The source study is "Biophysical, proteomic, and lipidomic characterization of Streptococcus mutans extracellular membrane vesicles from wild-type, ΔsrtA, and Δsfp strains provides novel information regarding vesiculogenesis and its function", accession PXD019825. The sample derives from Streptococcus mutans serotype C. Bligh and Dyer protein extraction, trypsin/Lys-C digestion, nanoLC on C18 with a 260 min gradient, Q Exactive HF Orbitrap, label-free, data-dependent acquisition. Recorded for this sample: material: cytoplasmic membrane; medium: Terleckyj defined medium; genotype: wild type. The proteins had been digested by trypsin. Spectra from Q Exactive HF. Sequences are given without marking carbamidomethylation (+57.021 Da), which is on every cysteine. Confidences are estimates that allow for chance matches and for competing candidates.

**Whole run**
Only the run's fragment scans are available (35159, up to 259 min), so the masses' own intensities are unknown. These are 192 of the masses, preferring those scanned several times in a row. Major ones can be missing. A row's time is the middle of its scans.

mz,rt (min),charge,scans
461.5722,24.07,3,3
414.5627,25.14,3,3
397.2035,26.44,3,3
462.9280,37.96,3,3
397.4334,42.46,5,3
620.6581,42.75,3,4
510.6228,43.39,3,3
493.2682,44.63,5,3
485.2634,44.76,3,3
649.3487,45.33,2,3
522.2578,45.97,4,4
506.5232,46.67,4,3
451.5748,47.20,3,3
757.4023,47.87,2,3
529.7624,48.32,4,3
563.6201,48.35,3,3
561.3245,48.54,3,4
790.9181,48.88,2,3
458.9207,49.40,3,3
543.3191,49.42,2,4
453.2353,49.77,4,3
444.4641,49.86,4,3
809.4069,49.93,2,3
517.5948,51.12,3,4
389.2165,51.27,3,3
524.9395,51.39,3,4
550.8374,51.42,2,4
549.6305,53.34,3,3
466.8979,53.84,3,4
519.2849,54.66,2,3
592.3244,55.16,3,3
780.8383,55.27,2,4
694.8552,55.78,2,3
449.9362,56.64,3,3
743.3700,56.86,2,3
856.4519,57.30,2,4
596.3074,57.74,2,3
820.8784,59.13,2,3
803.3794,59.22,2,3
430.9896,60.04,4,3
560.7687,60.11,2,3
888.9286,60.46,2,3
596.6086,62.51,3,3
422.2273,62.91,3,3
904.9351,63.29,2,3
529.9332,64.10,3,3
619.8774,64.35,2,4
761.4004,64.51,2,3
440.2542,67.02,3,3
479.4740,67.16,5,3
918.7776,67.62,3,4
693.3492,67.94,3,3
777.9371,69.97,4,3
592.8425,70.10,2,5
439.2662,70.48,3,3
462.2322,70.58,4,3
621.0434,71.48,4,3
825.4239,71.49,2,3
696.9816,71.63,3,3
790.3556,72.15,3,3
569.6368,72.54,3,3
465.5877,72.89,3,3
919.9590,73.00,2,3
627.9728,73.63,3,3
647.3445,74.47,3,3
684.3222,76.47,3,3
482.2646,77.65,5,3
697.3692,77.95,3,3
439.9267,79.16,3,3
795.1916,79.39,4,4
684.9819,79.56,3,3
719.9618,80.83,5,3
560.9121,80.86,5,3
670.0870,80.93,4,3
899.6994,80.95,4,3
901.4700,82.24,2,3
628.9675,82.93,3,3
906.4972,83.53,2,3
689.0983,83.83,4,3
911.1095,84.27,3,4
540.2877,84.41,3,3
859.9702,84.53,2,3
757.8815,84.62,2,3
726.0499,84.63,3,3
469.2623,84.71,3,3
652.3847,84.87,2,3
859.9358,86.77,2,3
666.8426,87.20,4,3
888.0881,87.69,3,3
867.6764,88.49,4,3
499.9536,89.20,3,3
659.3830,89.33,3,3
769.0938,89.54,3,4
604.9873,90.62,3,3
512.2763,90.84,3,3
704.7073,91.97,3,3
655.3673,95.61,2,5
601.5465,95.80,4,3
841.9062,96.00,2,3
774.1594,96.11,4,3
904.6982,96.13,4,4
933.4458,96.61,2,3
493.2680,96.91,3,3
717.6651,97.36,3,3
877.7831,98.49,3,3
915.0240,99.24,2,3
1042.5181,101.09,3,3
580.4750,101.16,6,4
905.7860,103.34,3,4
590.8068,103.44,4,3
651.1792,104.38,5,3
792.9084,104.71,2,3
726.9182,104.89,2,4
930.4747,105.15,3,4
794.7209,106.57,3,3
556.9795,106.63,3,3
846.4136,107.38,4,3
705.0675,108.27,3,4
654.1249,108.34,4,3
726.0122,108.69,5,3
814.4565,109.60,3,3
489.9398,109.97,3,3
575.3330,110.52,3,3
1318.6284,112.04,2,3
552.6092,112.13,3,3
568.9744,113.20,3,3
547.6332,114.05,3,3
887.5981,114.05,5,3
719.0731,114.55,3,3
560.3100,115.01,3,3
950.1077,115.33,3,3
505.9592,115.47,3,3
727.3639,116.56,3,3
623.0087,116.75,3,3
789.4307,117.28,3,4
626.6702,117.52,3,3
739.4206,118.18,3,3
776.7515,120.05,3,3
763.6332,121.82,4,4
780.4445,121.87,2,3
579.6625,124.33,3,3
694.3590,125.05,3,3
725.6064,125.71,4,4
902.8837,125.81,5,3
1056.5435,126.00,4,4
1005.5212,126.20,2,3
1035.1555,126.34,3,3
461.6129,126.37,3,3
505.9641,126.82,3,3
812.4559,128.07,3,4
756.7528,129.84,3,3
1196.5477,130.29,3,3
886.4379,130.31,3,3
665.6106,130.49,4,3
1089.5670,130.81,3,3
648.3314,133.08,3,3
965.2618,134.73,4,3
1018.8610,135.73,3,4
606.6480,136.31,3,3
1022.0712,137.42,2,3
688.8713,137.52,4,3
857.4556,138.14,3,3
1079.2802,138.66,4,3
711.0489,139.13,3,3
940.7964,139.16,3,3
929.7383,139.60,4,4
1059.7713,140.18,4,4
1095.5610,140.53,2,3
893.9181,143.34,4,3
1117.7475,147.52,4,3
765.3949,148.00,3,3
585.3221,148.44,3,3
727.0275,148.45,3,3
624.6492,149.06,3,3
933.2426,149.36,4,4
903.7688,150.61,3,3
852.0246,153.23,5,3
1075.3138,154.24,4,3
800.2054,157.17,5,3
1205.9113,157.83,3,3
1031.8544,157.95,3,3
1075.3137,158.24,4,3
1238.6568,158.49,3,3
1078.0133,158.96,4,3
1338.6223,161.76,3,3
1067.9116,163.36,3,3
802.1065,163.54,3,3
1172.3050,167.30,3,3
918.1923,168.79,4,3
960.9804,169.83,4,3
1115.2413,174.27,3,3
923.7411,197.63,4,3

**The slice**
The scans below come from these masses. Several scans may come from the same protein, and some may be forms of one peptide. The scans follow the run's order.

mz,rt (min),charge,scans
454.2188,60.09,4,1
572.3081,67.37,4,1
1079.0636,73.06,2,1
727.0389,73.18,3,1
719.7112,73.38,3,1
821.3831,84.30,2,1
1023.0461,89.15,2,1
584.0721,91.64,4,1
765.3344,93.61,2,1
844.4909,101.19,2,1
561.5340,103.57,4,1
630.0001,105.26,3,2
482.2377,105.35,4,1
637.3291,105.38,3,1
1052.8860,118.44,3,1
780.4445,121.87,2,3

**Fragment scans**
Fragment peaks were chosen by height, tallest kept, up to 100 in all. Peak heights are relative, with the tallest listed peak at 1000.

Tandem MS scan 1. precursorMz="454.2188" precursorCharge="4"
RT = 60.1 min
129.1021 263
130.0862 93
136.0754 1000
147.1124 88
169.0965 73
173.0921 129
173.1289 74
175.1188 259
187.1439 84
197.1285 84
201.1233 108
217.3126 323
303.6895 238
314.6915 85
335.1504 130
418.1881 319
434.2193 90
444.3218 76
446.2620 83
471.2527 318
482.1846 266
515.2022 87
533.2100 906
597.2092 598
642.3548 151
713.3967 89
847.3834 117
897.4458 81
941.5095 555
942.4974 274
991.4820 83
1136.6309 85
Best hit: RKEIDLADYLDM[Oxidation]CR [good]
Peaks accounted for:
136.0754 → Y immonium
175.1188 → y1+
335.1504 → y2+
418.1881 → y3-CH4SO+
471.2527 → b8++
482.1846 → y3+
533.2100 → y4-CH4SO+
597.2092 → y4+
642.3548 → b5+
941.5095 → b8+

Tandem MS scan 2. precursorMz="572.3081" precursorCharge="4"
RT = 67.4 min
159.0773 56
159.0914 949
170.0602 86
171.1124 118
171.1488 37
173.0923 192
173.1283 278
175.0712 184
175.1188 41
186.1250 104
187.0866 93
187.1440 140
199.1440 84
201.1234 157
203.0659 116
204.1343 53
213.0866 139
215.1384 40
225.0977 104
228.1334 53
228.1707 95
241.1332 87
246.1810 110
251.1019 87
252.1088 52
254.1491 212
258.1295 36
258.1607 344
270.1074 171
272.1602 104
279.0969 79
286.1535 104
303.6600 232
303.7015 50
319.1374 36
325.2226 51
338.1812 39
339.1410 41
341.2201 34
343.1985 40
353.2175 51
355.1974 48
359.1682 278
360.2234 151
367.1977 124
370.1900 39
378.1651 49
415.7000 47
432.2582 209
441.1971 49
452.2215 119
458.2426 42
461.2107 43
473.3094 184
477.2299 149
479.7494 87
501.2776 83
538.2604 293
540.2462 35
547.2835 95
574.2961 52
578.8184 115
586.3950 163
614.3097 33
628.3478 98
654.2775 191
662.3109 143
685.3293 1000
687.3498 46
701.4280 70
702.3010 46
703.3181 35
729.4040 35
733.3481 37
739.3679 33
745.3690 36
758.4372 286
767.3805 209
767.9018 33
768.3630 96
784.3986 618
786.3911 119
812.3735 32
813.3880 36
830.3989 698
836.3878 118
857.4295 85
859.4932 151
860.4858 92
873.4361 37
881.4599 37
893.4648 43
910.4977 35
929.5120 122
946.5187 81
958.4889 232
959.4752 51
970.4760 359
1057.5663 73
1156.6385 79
Best hit: GLTVGPDIDYVVVKPAN[Deamidated]DERK [firm]
Peaks accounted for:
171.1124 → b2+
254.1491 → b3-H2O+
272.1602 → b3+
353.2175 → b4-H2O+
415.7000 → y7++
432.2582 → y3+
479.7494 → y8++
547.2835 → y4+
578.8184 → y10++
628.3478 → y11++
662.3109 → y5+
733.3481 → y6+
812.3735 → y7-H2O+
813.3880 → y7-NH3+
830.3989 → y7+
881.4599 → y15++
958.4889 → y8+
1057.5663 → y9+
1156.6385 → y10+

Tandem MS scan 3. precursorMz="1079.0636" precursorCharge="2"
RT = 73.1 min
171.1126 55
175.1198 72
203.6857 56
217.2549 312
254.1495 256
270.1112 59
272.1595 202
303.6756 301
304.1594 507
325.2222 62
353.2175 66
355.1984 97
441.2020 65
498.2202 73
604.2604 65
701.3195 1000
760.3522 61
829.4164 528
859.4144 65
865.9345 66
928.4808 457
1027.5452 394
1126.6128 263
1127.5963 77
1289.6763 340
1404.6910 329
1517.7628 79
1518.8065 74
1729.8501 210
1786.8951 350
Compared with scan 2, this peptide measures about 129.09 Da lighter. The peaks in common include that scan's b2+ and b3+. Shifted by that mass: that scan's y6+ to 604.2604 (y5+ here), y7+ to 701.3195 (y6+ here), y8+ to 829.4164 (y7+ here), y9+ to 928.4808 (y8+ here), y10+ to 1027.5452 (y9+ here).
Best hit: GLTVGPDIDYVVVKPANDER [firm]
Peaks accounted for:
171.1126 → b2+
175.1198 → y1+
254.1495 → b3-H2O+
272.1595 → b3+
304.1594 → y2+
325.2222 → internal-VKP
353.2175 → b4-H2O+
355.1984 → internal-TVGP
604.2604 → y5+
701.3195 → y6+
829.4164 → y7+
928.4808 → y8+
1027.5452 → y9+
1126.6128 → y10+
1289.6763 → y11+
1404.6910 → y12+
1517.7628 → y13+
1729.8501 → y15+
1786.8951 → y16+

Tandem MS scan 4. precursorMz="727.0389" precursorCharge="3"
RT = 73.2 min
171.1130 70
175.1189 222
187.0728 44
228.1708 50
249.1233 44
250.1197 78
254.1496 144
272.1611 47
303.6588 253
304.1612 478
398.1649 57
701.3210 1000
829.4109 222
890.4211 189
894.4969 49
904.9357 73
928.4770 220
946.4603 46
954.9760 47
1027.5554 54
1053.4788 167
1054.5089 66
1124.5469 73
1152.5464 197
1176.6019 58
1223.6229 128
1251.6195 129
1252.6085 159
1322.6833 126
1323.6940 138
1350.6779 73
Compared with scan 3, the neutral mass is about 21.98 Da heavier. Recurring here: that scan's b2+, b3+, y1+, y2+, y6+, y7+, y8+ and y9+.
Best hit: GLTVGPDIDYVVVKPANDER + a sodium ion in place of a proton (+21.982 Da) (site open) [good]
Peaks accounted for:
171.1130 → b2+
175.1189 → y1+
228.1708 → internal-VK
254.1496 → b3-H2O+
272.1611 → b3+
304.1612 → y2+
398.1649 → internal-PAND
701.3210 → y6+
829.4109 → y7+
890.4211 → b9+
904.9357 → y16++
928.4770 → y8+
1027.5554 → y9+
1053.4788 → b10+
1152.5464 → b11+
1223.6229 → a12+
1251.6195 → b12+
1350.6779 → b13+

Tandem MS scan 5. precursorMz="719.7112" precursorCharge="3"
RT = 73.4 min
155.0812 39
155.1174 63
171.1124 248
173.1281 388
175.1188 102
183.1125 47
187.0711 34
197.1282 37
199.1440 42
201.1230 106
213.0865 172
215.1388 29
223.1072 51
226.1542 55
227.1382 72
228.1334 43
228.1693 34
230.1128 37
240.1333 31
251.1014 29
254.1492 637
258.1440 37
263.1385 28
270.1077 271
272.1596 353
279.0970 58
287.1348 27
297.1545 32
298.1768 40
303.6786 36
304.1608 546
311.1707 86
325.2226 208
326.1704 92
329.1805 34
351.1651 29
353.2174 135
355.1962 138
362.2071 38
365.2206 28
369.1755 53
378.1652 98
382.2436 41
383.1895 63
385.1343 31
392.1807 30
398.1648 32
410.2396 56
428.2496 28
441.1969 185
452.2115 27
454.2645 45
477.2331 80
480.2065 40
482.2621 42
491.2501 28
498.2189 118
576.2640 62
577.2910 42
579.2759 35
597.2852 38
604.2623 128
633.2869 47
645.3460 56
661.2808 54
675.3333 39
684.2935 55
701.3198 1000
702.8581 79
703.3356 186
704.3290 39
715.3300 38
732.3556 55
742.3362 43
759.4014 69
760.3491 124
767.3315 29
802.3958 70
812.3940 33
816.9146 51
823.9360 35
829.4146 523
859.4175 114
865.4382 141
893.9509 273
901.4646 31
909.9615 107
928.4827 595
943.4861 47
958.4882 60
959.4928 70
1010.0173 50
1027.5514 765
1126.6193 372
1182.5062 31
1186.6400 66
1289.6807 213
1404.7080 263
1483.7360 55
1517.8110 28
The same neutral mass as scan 3, at another charge and at about the same time. Shared peaks include scan 3's y5+, y6+, y7+, y8+, y9+, y10+, y11+ and y12+.
Best hit: GLTVGPDIDYVVVKPANDER [firm]
Peaks accounted for:
155.0812 → internal-GP
171.1124 → b2+
173.1281 → internal-TV-CO
175.1188 → y1+
183.1125 → internal-TV-H2O
197.1282 → internal-LT-H2O
199.1440 → internal-VV
201.1230 → internal-TV
213.0865 → internal-PD
215.1388 → internal-LT
226.1542 → internal-KP
228.1693 → internal-VK
240.1333 → internal-TVG-H2O
251.1014 → internal-DY-CO
254.1492 → b3-H2O+
258.1440 → internal-TVG
263.1385 → internal-YV
270.1077 → internal-GPD
272.1596 → b3+
279.0970 → internal-DY
287.1348 → y2-NH3+
304.1608 → y2+
325.2226 → internal-VKP
326.1704 → internal-PDI
351.1651 → y6++
353.2174 → b4-H2O+
355.1962 → internal-TVGP
362.2071 → internal-YVV
369.1755 → internal-VGPD
378.1652 → internal-DYV
383.1895 → internal-GPDI
392.1807 → internal-IDY
398.1648 → internal-PAND
410.2396 → b5-H2O+
428.2496 → b5+
441.1969 → internal-PDID
477.2331 → internal-DYVV
491.2501 → internal-IDYV
604.2623 → y5+
645.3460 → y11++
684.2935 → y6-NH3+
701.3198 → y6+
702.8581 → y12++
759.4014 → y13++
812.3940 → y7-NH3+
816.9146 → y14++
829.4146 → y7+
865.4382 → y15++
893.9509 → y16++
928.4827 → y8+
943.4861 → y17++
1027.5514 → y9+
1126.6193 → y10+
1289.6807 → y11+
1404.7080 → y12+

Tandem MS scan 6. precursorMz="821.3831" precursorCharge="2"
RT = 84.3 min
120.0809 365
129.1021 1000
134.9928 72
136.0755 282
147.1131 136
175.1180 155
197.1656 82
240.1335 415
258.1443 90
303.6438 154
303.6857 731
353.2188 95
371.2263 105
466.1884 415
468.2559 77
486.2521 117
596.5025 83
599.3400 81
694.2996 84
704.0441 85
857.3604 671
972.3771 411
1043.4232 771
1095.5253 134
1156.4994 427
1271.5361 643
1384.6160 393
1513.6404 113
Best hit: KEIDLADYLDMCR [firm]
Peaks accounted for:
136.0755 → Y immonium
175.1180 → y1+
240.1335 → b2-H2O+
258.1443 → b2+
353.2188 → b3-H2O+
371.2263 → b3+
466.1884 → y3+
486.2521 → b4+
599.3400 → b5+
694.2996 → y5+
857.3604 → y6+
972.3771 → y7+
1043.4232 → y8+
1156.4994 → y9+
1271.5361 → y10+
1384.6160 → y11+
1513.6404 → y12+

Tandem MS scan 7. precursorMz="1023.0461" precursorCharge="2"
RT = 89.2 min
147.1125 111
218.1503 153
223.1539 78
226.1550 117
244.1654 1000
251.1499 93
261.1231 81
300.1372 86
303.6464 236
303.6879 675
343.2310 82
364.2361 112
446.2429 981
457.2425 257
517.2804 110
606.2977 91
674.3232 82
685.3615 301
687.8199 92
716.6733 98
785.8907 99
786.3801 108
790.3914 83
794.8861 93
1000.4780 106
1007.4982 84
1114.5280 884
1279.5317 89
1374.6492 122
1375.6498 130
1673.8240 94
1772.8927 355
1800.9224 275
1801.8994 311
Best hit: RLGVSGDWENPYITLVPK via the M+1 peak [firm]
Peaks accounted for:
147.1125 → y1+
226.1550 → y2-H2O+
244.1654 → y2+
261.1231 → internal-PY
343.2310 → y3+
606.2977 → b11++
685.3615 → b7+
687.8199 → b12++
785.8907 → b14-H2O++
786.3801 → b14-NH3++
794.8861 → b14++
1000.4780 → b9+
1114.5280 → b10+
1374.6492 → b12+
1375.6498 → b12+ isotope
1800.9224 → b16+

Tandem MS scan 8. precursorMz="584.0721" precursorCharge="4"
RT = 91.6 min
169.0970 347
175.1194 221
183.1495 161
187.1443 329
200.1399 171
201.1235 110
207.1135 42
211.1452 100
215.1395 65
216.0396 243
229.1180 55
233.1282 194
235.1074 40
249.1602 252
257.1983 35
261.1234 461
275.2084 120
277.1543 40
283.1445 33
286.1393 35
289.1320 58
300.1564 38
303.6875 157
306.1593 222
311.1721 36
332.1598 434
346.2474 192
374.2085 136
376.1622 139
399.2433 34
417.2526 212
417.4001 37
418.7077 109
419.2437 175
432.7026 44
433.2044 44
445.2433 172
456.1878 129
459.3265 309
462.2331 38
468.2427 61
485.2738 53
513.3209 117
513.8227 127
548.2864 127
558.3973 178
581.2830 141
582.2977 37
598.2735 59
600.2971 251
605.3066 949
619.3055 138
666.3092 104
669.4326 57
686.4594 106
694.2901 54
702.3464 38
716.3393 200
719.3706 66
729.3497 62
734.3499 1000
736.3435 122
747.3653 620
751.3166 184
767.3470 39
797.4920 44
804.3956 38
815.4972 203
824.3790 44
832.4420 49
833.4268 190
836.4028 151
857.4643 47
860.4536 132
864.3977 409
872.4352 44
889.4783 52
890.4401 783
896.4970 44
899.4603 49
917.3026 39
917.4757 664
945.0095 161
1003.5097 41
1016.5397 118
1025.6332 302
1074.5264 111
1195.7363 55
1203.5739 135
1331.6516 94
Best hit: APYIPGWDTHGLPIEQVLAKK [firm]
Peaks accounted for:
169.0970 → b2+
257.1983 → y2-H2O+
275.2084 → y2+
332.1598 → b3+
346.2474 → y3+
374.2085 → internal-PYI
399.2433 → y7-H2O++
445.2433 → b4+
456.1878 → internal-PGWD
459.3265 → y4+
468.2427 → internal-PIEQ
513.3209 → y9++
513.8227 → y9++ isotope
558.3973 → y5+
598.2735 → b11++
669.4326 → y6-NH3+
686.4594 → y6+
694.2901 → internal-PGWDTH
797.4920 → y7-H2O+
815.4972 → y7+
896.4970 → y16++
945.0095 → y17++
1025.6332 → y9+
1195.7363 → y11+
Likely co-fragmented peptide: KADIGDFLGVEGEIMR [z=3] - y1+ 175.1194, b2+ 200.1399, y2+ 306.1593, y3+ 419.2437, b5+ 485.2738, y4+ 548.2864, b6+ 600.2971, y5+ 605.3066, y6+ 734.3499, b7+ 747.3653, b8+ 860.4536, y8+ 890.4401, b9+ 917.4757, b10+ 1016.5397, b13+ 1331.6516

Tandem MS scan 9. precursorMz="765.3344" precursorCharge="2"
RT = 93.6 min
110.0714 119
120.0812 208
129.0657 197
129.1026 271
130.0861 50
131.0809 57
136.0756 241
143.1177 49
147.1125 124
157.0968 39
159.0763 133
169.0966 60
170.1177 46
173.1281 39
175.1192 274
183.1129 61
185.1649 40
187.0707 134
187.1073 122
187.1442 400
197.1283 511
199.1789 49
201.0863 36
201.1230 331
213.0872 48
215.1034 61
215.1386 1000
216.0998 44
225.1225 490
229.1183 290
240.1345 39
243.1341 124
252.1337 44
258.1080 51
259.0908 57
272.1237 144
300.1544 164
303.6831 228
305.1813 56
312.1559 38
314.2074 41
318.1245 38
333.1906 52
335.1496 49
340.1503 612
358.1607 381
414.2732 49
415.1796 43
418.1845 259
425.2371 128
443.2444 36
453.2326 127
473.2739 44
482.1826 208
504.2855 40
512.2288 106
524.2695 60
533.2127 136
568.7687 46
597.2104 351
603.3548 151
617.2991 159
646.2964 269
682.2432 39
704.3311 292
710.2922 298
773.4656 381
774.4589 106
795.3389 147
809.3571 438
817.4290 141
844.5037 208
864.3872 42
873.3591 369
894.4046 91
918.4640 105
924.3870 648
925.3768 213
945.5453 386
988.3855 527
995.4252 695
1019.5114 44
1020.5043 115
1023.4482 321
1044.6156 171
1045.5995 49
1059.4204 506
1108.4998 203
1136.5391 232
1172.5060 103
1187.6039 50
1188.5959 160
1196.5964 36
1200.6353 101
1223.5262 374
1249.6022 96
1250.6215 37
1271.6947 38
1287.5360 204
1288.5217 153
Relative to scan 1, this peptide measures about 284.19 Da lighter. Shared peaks include scan 1's y1+, y2+, y3+ and y4+. Shifted by that mass: that scan's b5+ to 358.1607 (b3+ here).
Best hit: EIDLADYLDM[Oxidation]CR [firm]
Peaks accounted for:
136.0756 → Y immonium
175.1192 → y1+
215.1386 → a2+
225.1225 → b2-H2O+
243.1341 → b2+
300.1544 → internal-DLA
318.1245 → y2-NH3+
335.1496 → y2+
340.1503 → b3-H2O+
358.1607 → b3+
415.1796 → internal-DLAD
418.1845 → y3-CH4SO+
453.2326 → b4-H2O+
482.1826 → y3+
524.2695 → b5-H2O+
533.2127 → y4-CH4SO+
597.2104 → y4+
646.2964 → y5-CH4SO+
710.2922 → y5+
809.3571 → y6-CH4SO+
873.3591 → y6+
924.3870 → y7-CH4SO+
988.3855 → y7+
995.4252 → y8-CH4SO+
1059.4204 → y8+
1172.5060 → y9+
1287.5360 → y10+

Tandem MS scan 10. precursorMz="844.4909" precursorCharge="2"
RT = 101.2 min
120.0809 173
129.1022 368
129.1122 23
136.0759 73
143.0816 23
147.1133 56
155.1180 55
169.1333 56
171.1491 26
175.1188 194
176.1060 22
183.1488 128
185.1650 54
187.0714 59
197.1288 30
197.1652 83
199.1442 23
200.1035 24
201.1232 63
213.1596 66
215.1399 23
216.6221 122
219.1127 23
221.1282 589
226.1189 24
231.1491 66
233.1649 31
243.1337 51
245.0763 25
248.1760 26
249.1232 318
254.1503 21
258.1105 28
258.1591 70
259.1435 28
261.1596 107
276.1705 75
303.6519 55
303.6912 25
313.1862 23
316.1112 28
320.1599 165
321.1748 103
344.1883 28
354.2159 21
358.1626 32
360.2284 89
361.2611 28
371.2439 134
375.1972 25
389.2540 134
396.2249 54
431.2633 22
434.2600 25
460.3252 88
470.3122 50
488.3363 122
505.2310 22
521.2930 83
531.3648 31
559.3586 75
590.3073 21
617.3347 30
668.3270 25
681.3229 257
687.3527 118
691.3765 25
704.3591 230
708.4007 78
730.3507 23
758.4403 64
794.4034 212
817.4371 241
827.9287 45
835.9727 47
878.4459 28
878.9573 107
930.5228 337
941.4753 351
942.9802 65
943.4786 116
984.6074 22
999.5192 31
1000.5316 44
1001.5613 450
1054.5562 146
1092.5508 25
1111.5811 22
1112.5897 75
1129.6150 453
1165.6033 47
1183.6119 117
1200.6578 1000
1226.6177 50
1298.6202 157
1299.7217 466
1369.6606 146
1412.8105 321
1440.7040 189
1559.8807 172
Best hit: KFLVAQALLSELAER [firm]
Peaks accounted for:
120.0809 → F immonium
129.1122 → R immonium
175.1188 → y1+
185.1650 → internal-LV-CO
200.1035 → internal-AQ
201.1232 → internal-LS
213.1596 → internal-LV
215.1399 → internal-EL-CO
233.1649 → internal-FL-CO
243.1337 → internal-EL
248.1760 → a2+
258.1591 → b2-H2O+
259.1435 → b2-NH3+
261.1596 → internal-FL
276.1705 → b2+
313.1862 → internal-QAL
360.2284 → internal-FLV
361.2611 → a3+
371.2439 → b3-H2O+
375.1972 → y3+
389.2540 → b3+
431.2633 → internal-FLVA
470.3122 → b4-H2O+
531.3648 → a5+
559.3586 → b5+
704.3591 → y6+
817.4371 → y7+
835.9727 → prec-NH3++
930.5228 → y8+
1001.5613 → y9+
1112.5897 → y10-NH3+
1129.6150 → y10+
1200.6578 → y11+
1299.7217 → y12+
1412.8105 → y13+
1559.8807 → y14+
Likely co-fragmented peptide: TFAADELFICSLSSK [z=2] - y1+ 147.1133, b2+ 249.1232, b3+ 320.1599, y3+ 321.1748, y4+ 434.2600, y5+ 521.2930, y6+ 681.3229, y7+ 794.4034, y8+ 941.4753, y9+ 1054.5562, y11+ 1298.6202, y12+ 1369.6606, y13+ 1440.7040

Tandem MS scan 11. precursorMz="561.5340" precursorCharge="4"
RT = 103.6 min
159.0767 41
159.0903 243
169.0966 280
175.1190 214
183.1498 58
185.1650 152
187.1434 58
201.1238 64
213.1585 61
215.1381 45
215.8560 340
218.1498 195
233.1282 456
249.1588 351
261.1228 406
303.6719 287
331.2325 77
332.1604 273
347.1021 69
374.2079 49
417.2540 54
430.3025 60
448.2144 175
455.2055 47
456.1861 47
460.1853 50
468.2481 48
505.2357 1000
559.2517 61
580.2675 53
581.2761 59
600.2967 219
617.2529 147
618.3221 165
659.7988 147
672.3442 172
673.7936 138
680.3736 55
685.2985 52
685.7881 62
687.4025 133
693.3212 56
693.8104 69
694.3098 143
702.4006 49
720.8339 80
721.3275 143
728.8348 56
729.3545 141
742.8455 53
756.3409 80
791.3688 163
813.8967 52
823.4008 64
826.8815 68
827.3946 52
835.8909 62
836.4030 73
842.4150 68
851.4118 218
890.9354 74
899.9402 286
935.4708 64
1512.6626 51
Best hit: APYIPGWDTHGLPIEQVLAK + a calcium ion in place of two protons (+37.947 Da) (site open) [tentative]
Peaks accounted for:
159.0903 → W immonium
169.0966 → b2+
201.1238 → y2-NH3+
218.1498 → y2+
331.2325 → y3+
332.1604 → b3+
374.2079 → internal-PYI
430.3025 → y4+
456.1861 → internal-PGWD
468.2481 → y8++
600.2967 → y16+++
672.3442 → y12++
813.8967 → y14-H2O++
842.4150 → y15-H2O++
851.4118 → y15++
890.9354 → y16-H2O++
899.9402 → y16++
935.4708 → y8+

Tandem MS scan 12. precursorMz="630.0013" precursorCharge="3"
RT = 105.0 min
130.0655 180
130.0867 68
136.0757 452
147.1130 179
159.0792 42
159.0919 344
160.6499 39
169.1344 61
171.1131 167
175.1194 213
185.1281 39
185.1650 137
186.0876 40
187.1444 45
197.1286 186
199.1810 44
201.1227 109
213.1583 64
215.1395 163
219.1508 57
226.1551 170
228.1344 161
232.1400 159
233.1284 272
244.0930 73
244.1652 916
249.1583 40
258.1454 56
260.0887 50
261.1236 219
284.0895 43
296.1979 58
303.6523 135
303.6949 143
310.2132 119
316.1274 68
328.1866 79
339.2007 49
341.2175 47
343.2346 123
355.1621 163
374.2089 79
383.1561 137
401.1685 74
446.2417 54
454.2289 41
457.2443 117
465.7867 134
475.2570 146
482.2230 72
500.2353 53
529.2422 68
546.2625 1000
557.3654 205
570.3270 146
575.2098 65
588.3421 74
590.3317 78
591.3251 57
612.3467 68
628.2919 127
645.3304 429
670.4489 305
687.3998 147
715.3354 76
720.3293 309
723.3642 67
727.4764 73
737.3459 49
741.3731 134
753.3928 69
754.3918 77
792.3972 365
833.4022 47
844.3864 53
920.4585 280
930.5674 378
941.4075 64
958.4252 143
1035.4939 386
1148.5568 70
Best hit: LGVSGDWENPYITLVPK [firm]
Peaks accounted for:
130.0867 → y1-NH3+
136.0757 → Y immonium
147.1130 → y1+
159.0919 → W immonium
171.1131 → b2+
226.1551 → y2-H2O+
244.1652 → y2+
260.0887 → internal-SGD
310.2132 → internal-LVP
339.2007 → b4-H2O+
343.2346 → y3+
374.2089 → internal-PYI
465.7867 → y8++
475.2570 → internal-PYIT
557.3654 → y5+
588.3421 → internal-PYITL
670.4489 → y6+
715.3354 → b7+
844.3864 → b8+
930.5674 → y8+
941.4075 → b9-NH3+
958.4252 → b9+
Likely co-fragmented peptide: EGDVVQIIDGAFVGQEGR [z=3] - y1+ 175.1194, y2+ 232.1400, b4+ 401.1685, b5+ 500.2353, y5+ 546.2625, b6+ 628.2919, y6+ 645.3304, b7+ 741.3731, y7+ 792.3972, y9+ 920.4585

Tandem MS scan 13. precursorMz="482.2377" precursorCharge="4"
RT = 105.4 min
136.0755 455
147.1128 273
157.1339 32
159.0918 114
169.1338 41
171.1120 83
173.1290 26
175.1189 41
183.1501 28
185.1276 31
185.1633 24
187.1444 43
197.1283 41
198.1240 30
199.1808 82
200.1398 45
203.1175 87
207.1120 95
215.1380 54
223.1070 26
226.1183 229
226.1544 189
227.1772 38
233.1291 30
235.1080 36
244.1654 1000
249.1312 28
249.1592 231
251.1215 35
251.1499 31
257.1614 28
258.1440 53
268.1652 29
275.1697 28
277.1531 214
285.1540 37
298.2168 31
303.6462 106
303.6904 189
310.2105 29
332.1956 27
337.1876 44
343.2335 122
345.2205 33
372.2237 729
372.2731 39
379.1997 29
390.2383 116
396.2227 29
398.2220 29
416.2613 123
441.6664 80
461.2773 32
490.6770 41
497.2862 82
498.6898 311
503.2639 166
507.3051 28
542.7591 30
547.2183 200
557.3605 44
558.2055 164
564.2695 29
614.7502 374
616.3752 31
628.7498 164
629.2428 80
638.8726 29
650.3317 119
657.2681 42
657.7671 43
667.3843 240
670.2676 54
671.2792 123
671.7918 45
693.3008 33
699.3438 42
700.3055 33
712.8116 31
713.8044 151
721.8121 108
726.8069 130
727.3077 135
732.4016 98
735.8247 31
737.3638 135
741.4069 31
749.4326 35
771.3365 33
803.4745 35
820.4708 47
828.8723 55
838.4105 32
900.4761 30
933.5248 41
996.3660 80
Compared with scan 12, the neutral mass is about 37.94 Da heavier. Shared peaks include scan 12's b2+, y1+, y2+, y3+ and y5+. Shifted by that mass: scan 12's b9+ to 996.3660.
Best hit: LGVSGDWENPYITLVPK, carrying a calcium ion in place of two protons (+37.947 Da) at an undetermined site [good]
Peaks accounted for:
136.0755 → Y immonium
147.1128 → y1+
159.0918 → W immonium
171.1120 → b2+
226.1544 → y2-H2O+
244.1654 → y2+
310.2105 → internal-LVP
343.2335 → y3+
396.2227 → b5-H2O+
557.3605 → y5+
699.3438 → y11++
828.8723 → y14++
996.3660 → b9+

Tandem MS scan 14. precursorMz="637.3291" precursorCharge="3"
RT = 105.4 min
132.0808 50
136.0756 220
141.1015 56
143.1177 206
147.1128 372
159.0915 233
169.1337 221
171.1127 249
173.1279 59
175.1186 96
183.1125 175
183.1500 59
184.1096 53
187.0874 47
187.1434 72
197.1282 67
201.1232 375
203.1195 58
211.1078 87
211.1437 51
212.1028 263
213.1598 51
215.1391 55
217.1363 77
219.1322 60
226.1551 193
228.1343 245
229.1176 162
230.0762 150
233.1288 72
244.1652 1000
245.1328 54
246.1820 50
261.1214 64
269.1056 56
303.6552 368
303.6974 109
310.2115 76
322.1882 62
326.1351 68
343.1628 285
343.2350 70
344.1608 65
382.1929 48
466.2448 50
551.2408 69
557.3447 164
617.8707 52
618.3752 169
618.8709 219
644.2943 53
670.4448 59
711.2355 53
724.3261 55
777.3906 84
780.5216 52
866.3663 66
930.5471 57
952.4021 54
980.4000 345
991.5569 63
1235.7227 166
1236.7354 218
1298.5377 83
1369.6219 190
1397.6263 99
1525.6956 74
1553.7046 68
Against scan 12, the neutral mass is about 21.98 Da heavier. Recurring here: that scan's b2+, y1+, y2+, y3+ and y6+. Moved by the same mass: that scan's b8+ to 866.3663, b9+ to 980.4000.
Best hit: LGVSGDWENPYITLVPK plus a sodium ion in place of a proton (+21.982 Da), site not determined [good]
Peaks accounted for:
136.0756 → Y immonium
143.1177 → a2+
147.1128 → y1+
159.0915 → W immonium
171.1127 → b2+
226.1551 → y2-H2O+
244.1652 → y2+
310.2115 → internal-LVP
343.2350 → y3+
551.2408 → b6+
670.4448 → y6+
777.3906 → y13++
866.3663 → b8+
980.4000 → b9+

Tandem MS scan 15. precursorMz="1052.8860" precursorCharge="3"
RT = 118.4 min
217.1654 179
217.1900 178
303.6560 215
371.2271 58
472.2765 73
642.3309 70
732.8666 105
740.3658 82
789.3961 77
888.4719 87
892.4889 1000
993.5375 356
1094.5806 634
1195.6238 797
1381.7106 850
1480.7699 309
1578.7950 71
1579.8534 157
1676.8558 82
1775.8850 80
Best hit: VKDGKDILDTDTYIVVWTTTPFTITASR [good]
Peaks accounted for:
642.3309 → b12-H2O++
732.8666 → b13++
789.3961 → b14++
888.4719 → b16++
892.4889 → y8+
993.5375 → y9+
1094.5806 → y10+
1195.6238 → y11+
1381.7106 → y12+
1480.7699 → y13+
1579.8534 → y14+
1676.8558 → b15+

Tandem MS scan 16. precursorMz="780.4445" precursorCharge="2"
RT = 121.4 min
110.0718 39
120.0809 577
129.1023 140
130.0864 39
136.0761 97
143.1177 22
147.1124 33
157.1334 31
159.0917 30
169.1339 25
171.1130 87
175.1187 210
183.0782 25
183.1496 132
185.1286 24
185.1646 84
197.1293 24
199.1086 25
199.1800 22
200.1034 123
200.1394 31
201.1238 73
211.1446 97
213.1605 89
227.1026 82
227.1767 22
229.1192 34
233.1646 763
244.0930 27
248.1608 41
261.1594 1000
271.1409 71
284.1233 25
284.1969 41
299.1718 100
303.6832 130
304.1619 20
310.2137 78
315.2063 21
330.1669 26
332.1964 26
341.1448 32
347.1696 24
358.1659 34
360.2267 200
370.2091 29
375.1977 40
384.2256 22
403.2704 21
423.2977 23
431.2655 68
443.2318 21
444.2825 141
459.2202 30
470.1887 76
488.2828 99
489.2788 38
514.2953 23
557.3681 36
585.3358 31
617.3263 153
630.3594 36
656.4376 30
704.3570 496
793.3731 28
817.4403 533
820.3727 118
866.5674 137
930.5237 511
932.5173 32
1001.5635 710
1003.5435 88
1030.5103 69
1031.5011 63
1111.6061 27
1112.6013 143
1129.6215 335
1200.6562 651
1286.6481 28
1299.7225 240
Compared with scan 10, this peptide measures about 128.09 Da lighter. The peaks in common include that scan's y3+, y6+, y7+, y8+, y9+, y10+, y11+ and y12+. Moved by the same mass: scan 10's b3+ to 261.1594 (b2+ here), b5+ to 431.2655 (b4+ here).
Best hit: FLVAQALLSELAER [firm]
Peaks accounted for:
120.0809 → F immonium
143.1177 → internal-VA-CO
157.1334 → internal-AL-CO
171.1130 → internal-VA
175.1187 → y1+
185.1286 → internal-AL
185.1646 → internal-LV-CO
199.1800 → internal-LL-CO
200.1034 → internal-AQ
201.1238 → internal-LS
213.1605 → internal-LV
227.1767 → internal-LL
233.1646 → a2+
261.1594 → b2+
271.1409 → internal-AQA
284.1969 → internal-LVA
299.1718 → internal-VAQ
304.1619 → y2+
330.1669 → internal-LSE
360.2267 → b3+
370.2091 → internal-VAQA
375.1977 → y3+
384.2256 → internal-AQAL
403.2704 → a4+
431.2655 → b4+
488.2828 → y4+
617.3263 → y5+
630.3594 → b6+
704.3570 → y6+
817.4403 → y7+
930.5237 → y8+
1001.5635 → y9+
1111.6061 → y10-H2O+
1112.6013 → y10-NH3+
1129.6215 → y10+
1200.6562 → y11+
1299.7225 → y12+

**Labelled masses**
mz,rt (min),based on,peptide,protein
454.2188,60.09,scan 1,RKEIDLADYLDM[Oxidation]CR,ileS
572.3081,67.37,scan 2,GLTVGPDIDYVVVKPAN[Deamidated]DERK,ileS
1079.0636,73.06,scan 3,GLTVGPDIDYVVVKPANDER,ileS
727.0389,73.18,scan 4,GLTVGPDIDYVVVKPANDER + a sodium ion in place of a proton (+21.982 Da) (site open),ileS
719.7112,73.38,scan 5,GLTVGPDIDYVVVKPANDER,ileS
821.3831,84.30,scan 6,KEIDLADYLDMCR,ileS
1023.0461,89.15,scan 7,RLGVSGDWENPYITLVPK via the M+1 peak,ileS
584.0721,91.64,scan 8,APYIPGWDTHGLPIEQVLAKK,ileS
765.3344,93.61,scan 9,EIDLADYLDM[Oxidation]CR,ileS
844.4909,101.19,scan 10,KFLVAQALLSELAER,ileS
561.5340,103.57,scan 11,APYIPGWDTHGLPIEQVLAK with a calcium ion in place of two protons (+37.947 Da) (unlocalised) (only a guess),"ileS, if the peptide is right"
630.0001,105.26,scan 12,LGVSGDWENPYITLVPK,ileS
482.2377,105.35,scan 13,LGVSGDWENPYITLVPK with a calcium ion in place of two protons (+37.947 Da); the site is not settled,ileS
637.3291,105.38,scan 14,"LGVSGDWENPYITLVPK, carrying a sodium ion in place of a proton (+21.982 Da) at an undetermined site",ileS
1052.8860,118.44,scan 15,VKDGKDILDTDTYIVVWTTTPFTITASR,ileS
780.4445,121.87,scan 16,FLVAQALLSELAER,ileS

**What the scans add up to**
- Scans 1, 2, 3, 4, 5, 6, 7, 8, 9, 10, 12, 13, 14, 15 and 16: 11 peptides of Isoleucine--tRNA ligase (ileS, Q8DVD3). These scans cover residues 88-108, 112-125, 141-158 and 214-276 of its 930 residues. Scan 11 may belong here too.